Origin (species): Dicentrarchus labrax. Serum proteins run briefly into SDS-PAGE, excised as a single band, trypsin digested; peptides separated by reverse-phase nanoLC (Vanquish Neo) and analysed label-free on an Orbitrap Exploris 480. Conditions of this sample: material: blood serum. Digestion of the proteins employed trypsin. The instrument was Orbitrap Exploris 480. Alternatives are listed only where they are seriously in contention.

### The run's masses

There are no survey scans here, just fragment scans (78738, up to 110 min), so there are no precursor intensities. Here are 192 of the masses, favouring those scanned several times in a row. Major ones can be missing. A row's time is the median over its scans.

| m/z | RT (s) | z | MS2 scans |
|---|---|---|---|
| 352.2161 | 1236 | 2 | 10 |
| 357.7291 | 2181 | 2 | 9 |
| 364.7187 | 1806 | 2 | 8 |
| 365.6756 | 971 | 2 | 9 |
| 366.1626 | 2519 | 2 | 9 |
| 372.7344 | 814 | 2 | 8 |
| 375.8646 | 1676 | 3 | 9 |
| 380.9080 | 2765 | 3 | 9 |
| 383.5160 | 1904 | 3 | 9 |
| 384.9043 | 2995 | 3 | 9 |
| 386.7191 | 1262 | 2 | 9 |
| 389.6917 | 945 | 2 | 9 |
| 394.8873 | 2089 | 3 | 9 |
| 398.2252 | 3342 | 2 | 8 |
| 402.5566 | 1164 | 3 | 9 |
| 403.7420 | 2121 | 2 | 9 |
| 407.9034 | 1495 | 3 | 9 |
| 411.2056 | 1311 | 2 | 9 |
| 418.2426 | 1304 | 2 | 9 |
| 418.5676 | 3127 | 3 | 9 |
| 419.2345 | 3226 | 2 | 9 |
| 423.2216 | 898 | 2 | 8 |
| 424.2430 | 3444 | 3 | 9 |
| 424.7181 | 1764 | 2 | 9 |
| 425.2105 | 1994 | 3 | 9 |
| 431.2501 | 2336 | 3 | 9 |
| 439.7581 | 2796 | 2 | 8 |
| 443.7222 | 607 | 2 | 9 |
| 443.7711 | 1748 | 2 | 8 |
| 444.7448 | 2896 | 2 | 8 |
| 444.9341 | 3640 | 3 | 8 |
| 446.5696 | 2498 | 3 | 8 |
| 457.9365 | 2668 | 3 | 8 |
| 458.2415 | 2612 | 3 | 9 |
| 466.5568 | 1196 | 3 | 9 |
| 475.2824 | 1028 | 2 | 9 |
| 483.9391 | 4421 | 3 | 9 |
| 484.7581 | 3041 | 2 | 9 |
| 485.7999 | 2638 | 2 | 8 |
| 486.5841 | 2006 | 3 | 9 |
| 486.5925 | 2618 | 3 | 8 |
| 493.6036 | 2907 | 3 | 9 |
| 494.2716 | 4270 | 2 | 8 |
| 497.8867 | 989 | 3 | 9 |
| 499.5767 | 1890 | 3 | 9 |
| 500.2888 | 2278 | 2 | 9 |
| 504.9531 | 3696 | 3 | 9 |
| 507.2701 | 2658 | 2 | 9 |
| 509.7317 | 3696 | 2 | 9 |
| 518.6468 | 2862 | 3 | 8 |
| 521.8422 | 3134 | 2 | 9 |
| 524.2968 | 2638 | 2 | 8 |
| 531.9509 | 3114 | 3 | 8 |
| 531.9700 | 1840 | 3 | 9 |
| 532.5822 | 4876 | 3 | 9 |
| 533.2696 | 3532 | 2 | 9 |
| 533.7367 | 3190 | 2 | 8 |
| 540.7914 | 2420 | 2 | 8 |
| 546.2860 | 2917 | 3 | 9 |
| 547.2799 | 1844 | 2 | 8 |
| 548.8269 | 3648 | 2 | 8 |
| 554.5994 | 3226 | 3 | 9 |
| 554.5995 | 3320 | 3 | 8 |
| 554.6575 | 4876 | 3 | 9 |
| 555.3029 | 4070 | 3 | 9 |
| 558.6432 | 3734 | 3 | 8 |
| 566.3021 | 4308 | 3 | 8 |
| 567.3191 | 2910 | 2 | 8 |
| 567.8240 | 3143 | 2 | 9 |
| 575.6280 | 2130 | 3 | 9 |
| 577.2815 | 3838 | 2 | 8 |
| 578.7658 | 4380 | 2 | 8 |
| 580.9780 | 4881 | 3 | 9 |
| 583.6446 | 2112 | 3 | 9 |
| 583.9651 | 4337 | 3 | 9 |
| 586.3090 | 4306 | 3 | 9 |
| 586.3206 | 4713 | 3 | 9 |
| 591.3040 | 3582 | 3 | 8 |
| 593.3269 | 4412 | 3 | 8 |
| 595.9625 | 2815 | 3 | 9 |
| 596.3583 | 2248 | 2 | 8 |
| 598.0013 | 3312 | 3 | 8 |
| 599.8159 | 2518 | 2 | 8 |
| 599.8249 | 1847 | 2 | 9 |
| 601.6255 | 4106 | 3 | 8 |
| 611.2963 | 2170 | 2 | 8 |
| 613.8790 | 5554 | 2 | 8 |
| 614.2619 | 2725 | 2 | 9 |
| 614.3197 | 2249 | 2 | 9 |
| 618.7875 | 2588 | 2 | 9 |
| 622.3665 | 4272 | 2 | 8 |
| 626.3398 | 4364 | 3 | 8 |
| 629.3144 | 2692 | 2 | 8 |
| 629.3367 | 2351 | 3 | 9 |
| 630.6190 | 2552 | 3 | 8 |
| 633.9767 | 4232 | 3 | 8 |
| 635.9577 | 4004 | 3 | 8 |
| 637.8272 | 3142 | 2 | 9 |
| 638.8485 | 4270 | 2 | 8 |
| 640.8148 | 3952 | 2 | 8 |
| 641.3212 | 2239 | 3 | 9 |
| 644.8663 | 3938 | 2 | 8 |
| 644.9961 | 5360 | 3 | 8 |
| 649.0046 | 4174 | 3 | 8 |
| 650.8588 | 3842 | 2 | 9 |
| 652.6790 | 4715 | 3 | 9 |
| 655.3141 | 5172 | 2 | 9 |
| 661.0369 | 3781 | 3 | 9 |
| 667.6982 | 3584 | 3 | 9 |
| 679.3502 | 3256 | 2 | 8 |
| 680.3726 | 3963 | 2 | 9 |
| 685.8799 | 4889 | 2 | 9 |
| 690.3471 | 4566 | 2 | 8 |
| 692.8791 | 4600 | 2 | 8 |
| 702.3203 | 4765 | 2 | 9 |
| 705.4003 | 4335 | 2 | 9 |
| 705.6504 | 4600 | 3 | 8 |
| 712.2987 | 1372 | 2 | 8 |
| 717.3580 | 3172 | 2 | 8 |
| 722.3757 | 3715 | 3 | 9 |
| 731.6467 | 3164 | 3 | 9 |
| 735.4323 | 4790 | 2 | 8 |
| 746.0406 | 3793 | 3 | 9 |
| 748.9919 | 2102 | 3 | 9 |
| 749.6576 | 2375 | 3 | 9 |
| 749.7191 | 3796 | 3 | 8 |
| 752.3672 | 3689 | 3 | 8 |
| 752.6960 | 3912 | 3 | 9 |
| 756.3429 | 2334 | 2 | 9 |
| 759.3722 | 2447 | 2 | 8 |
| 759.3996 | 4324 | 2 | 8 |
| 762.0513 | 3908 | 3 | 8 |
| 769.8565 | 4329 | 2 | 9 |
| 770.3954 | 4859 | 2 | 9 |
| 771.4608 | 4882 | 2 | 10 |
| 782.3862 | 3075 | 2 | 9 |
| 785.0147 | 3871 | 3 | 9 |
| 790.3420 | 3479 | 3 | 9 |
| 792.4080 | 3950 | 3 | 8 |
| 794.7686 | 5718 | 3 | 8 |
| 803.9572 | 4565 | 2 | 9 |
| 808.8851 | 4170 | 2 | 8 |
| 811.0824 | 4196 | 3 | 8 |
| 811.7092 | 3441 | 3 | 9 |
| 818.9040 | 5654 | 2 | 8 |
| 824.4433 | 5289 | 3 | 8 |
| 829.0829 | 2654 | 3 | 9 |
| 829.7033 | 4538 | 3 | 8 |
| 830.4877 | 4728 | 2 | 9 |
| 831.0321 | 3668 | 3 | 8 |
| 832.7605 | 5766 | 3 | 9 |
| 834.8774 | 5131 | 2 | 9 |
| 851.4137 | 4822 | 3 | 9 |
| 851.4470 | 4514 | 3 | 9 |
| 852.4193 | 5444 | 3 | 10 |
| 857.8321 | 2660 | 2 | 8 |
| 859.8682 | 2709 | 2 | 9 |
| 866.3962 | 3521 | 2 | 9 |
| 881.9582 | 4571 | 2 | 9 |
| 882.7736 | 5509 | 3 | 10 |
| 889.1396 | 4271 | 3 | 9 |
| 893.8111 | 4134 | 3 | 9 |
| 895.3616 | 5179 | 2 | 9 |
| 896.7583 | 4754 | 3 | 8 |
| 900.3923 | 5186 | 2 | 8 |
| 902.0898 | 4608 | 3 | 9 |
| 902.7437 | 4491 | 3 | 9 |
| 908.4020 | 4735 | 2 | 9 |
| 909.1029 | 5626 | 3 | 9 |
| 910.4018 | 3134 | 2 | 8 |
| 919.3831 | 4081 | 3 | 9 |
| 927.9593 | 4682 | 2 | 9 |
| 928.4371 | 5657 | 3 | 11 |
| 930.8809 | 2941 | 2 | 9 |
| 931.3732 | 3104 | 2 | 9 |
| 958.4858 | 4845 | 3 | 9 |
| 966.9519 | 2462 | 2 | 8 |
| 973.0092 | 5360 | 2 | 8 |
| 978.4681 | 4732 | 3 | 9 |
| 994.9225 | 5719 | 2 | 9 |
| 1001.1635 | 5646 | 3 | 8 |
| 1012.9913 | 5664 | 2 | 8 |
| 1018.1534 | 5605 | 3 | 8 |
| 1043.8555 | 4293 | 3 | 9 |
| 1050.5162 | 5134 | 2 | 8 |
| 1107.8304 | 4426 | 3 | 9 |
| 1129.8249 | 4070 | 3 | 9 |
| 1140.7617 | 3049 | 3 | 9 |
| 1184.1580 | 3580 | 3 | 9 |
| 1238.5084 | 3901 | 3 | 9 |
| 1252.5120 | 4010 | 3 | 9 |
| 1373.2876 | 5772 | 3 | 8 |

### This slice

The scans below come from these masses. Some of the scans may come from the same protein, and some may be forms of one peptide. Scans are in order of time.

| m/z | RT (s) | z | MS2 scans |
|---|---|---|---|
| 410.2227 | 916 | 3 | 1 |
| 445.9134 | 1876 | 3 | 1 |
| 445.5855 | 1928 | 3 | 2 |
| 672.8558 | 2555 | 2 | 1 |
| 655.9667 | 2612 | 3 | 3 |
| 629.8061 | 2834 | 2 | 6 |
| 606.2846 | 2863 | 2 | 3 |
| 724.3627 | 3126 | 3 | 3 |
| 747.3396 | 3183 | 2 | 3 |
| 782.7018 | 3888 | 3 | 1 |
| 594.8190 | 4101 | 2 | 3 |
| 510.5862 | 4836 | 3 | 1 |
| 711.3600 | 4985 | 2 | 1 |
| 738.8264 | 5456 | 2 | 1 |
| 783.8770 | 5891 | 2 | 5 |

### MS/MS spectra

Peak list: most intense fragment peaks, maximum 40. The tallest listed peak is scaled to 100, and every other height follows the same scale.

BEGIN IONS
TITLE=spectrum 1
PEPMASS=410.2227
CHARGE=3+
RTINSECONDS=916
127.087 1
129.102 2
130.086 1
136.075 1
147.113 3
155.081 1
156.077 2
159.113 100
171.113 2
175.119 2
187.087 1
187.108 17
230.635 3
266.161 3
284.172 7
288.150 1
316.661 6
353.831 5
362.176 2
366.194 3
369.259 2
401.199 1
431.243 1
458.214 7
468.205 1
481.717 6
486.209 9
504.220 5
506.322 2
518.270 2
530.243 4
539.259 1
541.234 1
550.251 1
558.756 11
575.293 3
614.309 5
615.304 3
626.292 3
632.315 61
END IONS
Explained peaks: y1 +R at 175.119, y4 +YNS at 539.259, y5 +S at 626.292, y6 2+ +P at 362.176, b3 +VIR at 369.259, b4 +H at 506.322, Imm-Y at 136.075
Likeliest peptide: VIRHPSYNSR (90%)

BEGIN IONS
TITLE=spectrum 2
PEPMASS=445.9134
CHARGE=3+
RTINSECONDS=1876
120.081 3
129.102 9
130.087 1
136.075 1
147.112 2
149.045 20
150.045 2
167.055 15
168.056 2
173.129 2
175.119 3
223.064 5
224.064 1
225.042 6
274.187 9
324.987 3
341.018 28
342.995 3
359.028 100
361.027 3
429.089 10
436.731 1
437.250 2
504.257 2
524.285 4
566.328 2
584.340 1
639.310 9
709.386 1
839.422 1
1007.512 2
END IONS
Explained peaks: y1 +R at 175.119, y2 +V at 274.187, y3 +Y at 437.250, y4 +S at 524.285, y5 +N[+0.9840] at 639.310, y7 +SL at 839.422, y9 +PA at 1007.512, y9 2+ at 504.257, b6 at 584.340, b6-H2O at 566.328, a2 at 173.129, Imm-Y at 136.075
Likeliest peptide: LSKPASLN[+0.9840]SYVR (90%)

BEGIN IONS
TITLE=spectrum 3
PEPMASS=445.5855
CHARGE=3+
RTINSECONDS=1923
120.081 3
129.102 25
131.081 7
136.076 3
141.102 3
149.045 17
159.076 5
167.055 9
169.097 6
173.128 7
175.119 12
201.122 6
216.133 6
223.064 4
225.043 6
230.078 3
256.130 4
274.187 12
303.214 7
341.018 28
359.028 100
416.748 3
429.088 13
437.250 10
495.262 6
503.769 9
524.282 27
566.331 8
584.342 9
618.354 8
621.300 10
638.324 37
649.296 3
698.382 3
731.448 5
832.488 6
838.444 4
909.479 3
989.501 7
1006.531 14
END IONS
Compared with scan 2, the neutral mass is about 0.98 Da lighter. Recurring here: scan 2's b6, y1, y2, y3 and y4. Moved by the same mass, divided by the ion's charge: scan 2's y5 to 638.324, y7 to 838.444, y9 to 1006.531, y9 2+ to 503.769.
Explained peaks: y1 +R at 175.119, y2 +V at 274.187, y3 +Y at 437.250, y4 +S at 524.282, y5 +N at 638.324, y7 +SL at 838.444, y8 +A at 909.479, y9 +P at 1006.531, y9 2+ at 503.769, b2 +LS at 201.122, b6 at 584.342, y5-NH3 at 621.300, y9-NH3 at 989.501, b6-H2O at 566.331, a2 at 173.128, internal AS-CO at 131.081, internal PA-CO at 141.102, internal AS at 159.076, internal PA at 169.097, internal SK at 216.133, internal PAS at 256.130, Imm-Y at 136.076
Likeliest peptide: LSKPASLNSYVR (99%)

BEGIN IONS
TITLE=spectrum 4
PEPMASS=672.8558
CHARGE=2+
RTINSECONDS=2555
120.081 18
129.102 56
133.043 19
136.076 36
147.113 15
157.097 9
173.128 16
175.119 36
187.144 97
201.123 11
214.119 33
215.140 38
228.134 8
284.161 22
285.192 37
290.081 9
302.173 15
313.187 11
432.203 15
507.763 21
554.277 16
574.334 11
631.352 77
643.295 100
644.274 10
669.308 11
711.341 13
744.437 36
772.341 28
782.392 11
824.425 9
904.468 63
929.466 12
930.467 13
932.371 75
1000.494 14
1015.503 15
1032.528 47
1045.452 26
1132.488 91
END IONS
Explained peaks: y1 +R at 175.119, y6 at 574.334, y7 +G at 631.352, y8 +L at 744.437, y9 +C[+57.0215] at 904.468, y10 +Q at 1032.528, b2 +VG at 157.097, b3 +G at 214.119, b4 +V at 313.187, y10-NH3 at 1015.503, y10-H2O 2+ at 507.763, a2 at 129.102, a4 at 285.192, internal LGG at 228.134, Imm-C(cam) at 133.043
Likeliest peptide: VGGVQC[+57.0215]LGGTGALR (99%)
Apparently also in the isolation window: TLSLC[+57.0215]EPNPC[+57.0215]R (2+), giving b2 at 215.140, b3 at 302.173, y3 at 432.203, y5 at 643.295, y6 at 772.341, y7 at 932.371, y8 at 1045.452, y9 at 1132.488

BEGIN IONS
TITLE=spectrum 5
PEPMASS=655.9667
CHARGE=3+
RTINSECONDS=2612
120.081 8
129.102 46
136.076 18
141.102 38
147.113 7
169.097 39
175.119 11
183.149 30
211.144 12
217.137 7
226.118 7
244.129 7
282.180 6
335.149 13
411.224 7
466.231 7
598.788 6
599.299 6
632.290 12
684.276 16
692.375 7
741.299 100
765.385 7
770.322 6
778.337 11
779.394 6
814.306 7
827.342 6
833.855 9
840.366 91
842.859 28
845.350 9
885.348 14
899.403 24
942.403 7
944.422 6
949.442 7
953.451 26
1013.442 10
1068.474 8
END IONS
Explained peaks: y1 +R at 175.119, y2 +C[+57.0215] at 335.149, y5 +GYE at 684.276, y6 +G at 741.299, y7 +V at 840.366, y8 +I at 953.451, y10 2+ +DK at 598.788, y13 2+ +DED at 778.337, y14 2+ +E at 842.859, y15 2+ +I at 899.403, y16 3+ +P at 632.290, b2 +AP at 169.097, b3 +I at 282.180, b4 +E at 411.224, b7 +DED at 770.322, b8 +D at 885.348, b9 +K at 1013.442, y14-H2O 2+ at 833.855, a2 at 141.102, internal PI-CO at 183.149, internal PI at 211.144, internal DK at 244.129, Imm-Y at 136.076
Likeliest peptide: APIEDEDDKIVGGYEC[+57.0215]R (99%)

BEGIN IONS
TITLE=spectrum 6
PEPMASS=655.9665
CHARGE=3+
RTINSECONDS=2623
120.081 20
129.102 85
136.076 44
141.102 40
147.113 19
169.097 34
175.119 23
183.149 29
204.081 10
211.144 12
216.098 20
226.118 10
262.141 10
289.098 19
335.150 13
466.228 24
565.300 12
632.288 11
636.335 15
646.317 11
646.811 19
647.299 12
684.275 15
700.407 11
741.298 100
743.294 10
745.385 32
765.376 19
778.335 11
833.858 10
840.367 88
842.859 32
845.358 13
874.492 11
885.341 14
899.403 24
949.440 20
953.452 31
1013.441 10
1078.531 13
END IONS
Same precursor as scan 5 and at about the same time. Recurring here: that scan's y5, y6, y7, y8, y13 2+, y14 2+, y15 2+ and y16 3+.
Explained peaks: y1 +R at 175.119, y2 +C[+57.0215] at 335.150, y5 +GYE at 684.275, y6 +G at 741.298, y7 +V at 840.367, y8 +I at 953.452, y13 2+ at 778.335, y14 2+ +E at 842.859, y15 2+ +I at 899.403, y16 3+ +P at 632.288, b2 +AP at 169.097, b8 at 885.341, b9 +K at 1013.441, y11-H2O 2+ at 647.299, y14-H2O 2+ at 833.858, a2 at 141.102, internal PI-CO at 183.149, internal PI at 211.144, Imm-Y at 136.076
Likeliest peptide: APIEDEDDKIVGGYEC[+57.0215]R (99%)

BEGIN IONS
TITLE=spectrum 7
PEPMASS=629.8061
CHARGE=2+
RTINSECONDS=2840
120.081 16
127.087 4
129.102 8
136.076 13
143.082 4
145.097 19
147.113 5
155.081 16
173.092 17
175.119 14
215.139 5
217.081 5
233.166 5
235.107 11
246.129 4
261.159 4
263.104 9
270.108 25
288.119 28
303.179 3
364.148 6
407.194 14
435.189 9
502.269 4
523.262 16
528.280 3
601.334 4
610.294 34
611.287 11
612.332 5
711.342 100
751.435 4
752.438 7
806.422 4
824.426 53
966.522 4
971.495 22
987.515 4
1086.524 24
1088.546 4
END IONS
Explained peaks: none
Likeliest peptide: unassigned

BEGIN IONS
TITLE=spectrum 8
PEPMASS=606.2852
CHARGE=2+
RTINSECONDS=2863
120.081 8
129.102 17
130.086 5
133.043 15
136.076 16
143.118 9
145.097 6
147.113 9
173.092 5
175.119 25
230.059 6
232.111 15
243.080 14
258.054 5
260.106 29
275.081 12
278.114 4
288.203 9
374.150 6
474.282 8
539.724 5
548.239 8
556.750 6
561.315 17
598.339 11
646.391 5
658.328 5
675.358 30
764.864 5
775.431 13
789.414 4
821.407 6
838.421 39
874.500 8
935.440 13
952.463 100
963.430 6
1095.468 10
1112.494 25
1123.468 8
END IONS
Explained peaks: y1 +R at 175.119, y2 +I at 288.203, y3 +W at 474.282, y4 +S at 561.315, y5 +N at 675.358, y6 +Y at 838.421, y7 +N at 952.463, y8 +C[+57.0215] at 1112.494, y8 2+ at 556.750, b2 +VC[+57.0215] at 260.106, b3 +N at 374.150, y5-NH3 at 658.328, y7-NH3 at 935.440, y8-NH3 at 1095.468, y8-NH3 2+ at 548.239, a2 at 232.111, internal C[+57.0215]N at 275.081, internal NY at 278.114, Imm-C(cam) at 133.043, Imm-Y at 136.076
Likeliest peptide: VC[+57.0215]NYNSWIR (99%)

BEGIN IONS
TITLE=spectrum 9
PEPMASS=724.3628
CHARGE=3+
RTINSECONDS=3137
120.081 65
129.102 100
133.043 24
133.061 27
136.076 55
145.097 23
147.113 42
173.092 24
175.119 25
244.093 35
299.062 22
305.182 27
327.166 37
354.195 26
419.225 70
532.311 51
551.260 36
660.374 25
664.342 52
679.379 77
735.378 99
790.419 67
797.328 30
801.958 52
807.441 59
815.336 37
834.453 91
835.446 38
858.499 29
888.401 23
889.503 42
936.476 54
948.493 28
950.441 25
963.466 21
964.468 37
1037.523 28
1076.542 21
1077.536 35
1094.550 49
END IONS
Explained peaks: y1 +K at 147.113, y3 +SA at 305.182, y4 +N at 419.225, y5 +I at 532.311, y6 +F at 679.379, y7 +Q at 807.441, y8 +E at 936.476, y9 +T at 1037.523, y10 +G at 1094.550, b5 at 551.260, b6 +I at 664.342, b7 +A at 735.378, b8 +V at 834.453, b9 +N at 948.493, b10 +E at 1077.536, y1-H2O at 129.102, y7-NH3 at 790.419, y10-H2O at 1076.542, internal NE at 244.093, Imm-F at 120.081
Likeliest peptide: LGEHNIAVNEGTEQFINSAK (99%)

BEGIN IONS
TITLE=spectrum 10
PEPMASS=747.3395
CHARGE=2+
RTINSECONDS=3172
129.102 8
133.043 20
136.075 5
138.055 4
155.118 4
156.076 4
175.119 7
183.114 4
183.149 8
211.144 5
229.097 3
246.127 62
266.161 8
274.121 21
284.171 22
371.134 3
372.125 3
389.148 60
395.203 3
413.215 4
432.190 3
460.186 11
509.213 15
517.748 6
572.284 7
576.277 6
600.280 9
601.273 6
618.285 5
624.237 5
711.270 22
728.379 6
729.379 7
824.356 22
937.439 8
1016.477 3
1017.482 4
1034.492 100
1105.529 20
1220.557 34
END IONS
Explained peaks: y1 +R at 175.119, y4 +SSC[+57.0215] at 509.213, y5 +D at 624.237, y6 +S at 711.270, y7 +L at 824.356, y8 +I at 937.439, y9 +P at 1034.492, y9 2+ at 517.748, y10 +A at 1105.529, y11 +D at 1220.557, b2 +C[+57.0215]L at 274.121, b3 +D at 389.148, b4 +A at 460.186, y9-H2O at 1016.477, b3-H2O at 371.134, a1 at 133.043, a2 at 246.127, a4 at 432.190, internal PI-CO at 183.149, internal PI at 211.144
Likeliest peptide: C[+57.0215]LDAPILSDSSC[+57.0215]R (99%)

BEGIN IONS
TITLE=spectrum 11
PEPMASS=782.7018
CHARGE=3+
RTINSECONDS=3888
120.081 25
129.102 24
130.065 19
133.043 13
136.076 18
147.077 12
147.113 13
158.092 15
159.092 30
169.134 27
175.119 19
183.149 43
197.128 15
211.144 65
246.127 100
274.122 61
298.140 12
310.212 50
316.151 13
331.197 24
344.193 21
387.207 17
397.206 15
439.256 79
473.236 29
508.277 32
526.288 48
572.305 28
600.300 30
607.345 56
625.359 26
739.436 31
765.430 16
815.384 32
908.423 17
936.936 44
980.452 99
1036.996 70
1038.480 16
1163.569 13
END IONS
Explained peaks: y1 +R at 175.119, y15 2+ at 815.384, y16 2+ +W at 908.423, y17 2+ +G at 936.936, y18 2+ +S at 980.452, y19 2+ +I at 1036.996, b2 +C[+57.0215]L at 274.122, b3 +I at 387.207, y1-NH3 at 158.092, a1 at 133.043, a2 at 246.127, Imm-Y at 136.076, Imm-W at 159.092
Likeliest peptide: C[+57.0215]LISGWGNTSGSGSYYPDRLR (90%)

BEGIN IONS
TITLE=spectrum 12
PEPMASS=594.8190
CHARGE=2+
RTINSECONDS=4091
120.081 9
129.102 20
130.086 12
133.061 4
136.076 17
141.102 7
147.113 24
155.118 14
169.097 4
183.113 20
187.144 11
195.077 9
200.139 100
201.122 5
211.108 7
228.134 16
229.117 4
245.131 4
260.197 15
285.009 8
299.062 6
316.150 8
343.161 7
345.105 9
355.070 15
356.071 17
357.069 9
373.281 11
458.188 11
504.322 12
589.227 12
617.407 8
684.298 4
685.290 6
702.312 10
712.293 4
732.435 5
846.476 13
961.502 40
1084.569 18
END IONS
Explained peaks: y1 +K at 147.113, y2 +I at 260.197, y3 +L at 373.281, y4 +M at 504.322, y5 +I at 617.407, y6 +D at 732.435, y7 +N at 846.476, y8 +D at 961.502, b2 +NL at 228.134, b3 +D at 343.161, y1-H2O at 129.102, y1-NH3 at 130.086, b2-NH3 at 211.108, a2 at 200.139, internal LD-CO at 201.122, internal LD at 229.117, internal IM at 245.131, internal DND at 345.105, internal LDND at 458.188
Likeliest peptide: NLDNDIMLIK (50%); NIDNDIMLIK (50%)
The sequence fits with Ile and with Leu.

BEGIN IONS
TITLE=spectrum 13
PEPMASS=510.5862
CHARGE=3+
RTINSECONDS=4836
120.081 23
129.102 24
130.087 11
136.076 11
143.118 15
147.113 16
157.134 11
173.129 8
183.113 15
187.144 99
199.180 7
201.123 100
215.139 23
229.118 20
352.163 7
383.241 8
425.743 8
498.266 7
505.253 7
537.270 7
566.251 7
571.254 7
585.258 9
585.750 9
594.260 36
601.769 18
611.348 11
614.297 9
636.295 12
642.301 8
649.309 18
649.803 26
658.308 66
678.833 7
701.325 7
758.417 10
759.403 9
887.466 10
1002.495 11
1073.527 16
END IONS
Explained peaks: none
Likeliest peptide: no peptide assigned

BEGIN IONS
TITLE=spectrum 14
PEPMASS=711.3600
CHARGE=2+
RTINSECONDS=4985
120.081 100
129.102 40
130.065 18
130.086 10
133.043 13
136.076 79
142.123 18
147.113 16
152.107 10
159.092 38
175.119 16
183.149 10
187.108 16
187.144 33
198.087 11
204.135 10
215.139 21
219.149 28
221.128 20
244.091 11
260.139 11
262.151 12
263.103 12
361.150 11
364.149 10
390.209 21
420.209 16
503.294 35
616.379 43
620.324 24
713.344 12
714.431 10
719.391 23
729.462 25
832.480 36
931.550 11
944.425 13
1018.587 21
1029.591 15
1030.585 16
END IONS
Explained peaks: none
Likeliest peptide: no peptide assigned

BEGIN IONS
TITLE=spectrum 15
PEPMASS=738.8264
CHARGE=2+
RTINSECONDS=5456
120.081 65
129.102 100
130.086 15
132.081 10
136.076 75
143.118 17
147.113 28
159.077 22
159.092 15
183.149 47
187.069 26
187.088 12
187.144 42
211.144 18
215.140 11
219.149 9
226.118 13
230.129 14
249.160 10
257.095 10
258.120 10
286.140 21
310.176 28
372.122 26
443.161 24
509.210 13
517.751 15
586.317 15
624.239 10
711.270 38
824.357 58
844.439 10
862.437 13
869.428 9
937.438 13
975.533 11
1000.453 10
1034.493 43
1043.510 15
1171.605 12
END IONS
Relative to scan 10, the neutral mass is about 17.03 Da lighter. Shared peaks include that scan's y4, y5, y6, y7, y8, y9 and y9 2+. Shifted by that mass: scan 10's b2 to 257.095, b3 to 372.122, b4 to 443.161.
Explained peaks: y4 at 509.210, y5 +D at 624.239, y6 +S at 711.270, y7 +L at 824.357, y8 +I at 937.438, y9 +P at 1034.493, y9 2+ at 517.751, b2 +C[+39.9949]L at 257.095, b3 +D at 372.122, b4 +A at 443.161
Likeliest peptide: C[+39.9949]LDAPILSDSSC[+57.0215]R (75%); something else (25%)

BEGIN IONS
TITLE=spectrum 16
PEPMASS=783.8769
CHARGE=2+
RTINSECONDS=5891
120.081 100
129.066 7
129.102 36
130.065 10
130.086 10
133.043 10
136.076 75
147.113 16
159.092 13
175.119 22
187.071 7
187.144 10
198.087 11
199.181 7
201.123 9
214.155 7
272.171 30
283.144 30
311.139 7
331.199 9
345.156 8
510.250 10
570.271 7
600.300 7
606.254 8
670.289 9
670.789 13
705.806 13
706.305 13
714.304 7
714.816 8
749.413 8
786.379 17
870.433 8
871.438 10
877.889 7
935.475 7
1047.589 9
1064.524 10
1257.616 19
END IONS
Explained peaks: none
Likeliest peptide: none found

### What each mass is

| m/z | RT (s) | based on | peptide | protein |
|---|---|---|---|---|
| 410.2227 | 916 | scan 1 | VIRHPSYNSR | a variant or close relative of trypsin (A0A8C4F9G2) |
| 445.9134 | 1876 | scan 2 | LSKPASLN[+0.9840]SYVR | trypsin (A0A8C4F9G2) |
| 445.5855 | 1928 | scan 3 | LSKPASLNSYVR | trypsin (A0A8C4F9G2) |
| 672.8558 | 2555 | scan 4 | VGGVQC[+57.0215]LGGTGALR | Aspartate aminotransferase (A0A8C4DXH3) |
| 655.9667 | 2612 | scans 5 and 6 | APIEDEDDKIVGGYEC[+57.0215]R | trypsin (A0A8C4F9G2) |
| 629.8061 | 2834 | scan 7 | not assigned | - |
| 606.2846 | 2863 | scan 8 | VC[+57.0215]NYNSWIR | trypsin (A0A8C4F9G2) |
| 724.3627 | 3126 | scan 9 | LGEHNIAVNEGTEQFINSAK | trypsin (A0A8C4F9G2) |
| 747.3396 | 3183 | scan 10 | C[+57.0215]LDAPILSDSSC[+57.0215]R | trypsin (A0A8C4F9G2) |
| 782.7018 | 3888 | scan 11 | C[+57.0215]LISGWGNTSGSGSYYPDRLR | trypsin (A0A8C4F9G2) |
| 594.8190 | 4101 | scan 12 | NLDNDIMLIK (I or L uncertain) | trypsin (A0A8C4F9G2) |
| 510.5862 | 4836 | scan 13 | not assigned | - |
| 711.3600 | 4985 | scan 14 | not assigned | - |
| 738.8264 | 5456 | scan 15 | C[+39.9949]LDAPILSDSSC[+57.0215]R (uncertain) | trypsin (A0A8C4F9G2), if the peptide is right |
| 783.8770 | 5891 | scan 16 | not assigned | - |

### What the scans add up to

- Scans 1, 2, 3, 5, 6, 8, 9, 10, 11 and 12: 8 peptides of trypsin (LOC127366573, A0A8C4F9G2) or of its close relatives. Scan 15 may belong here too.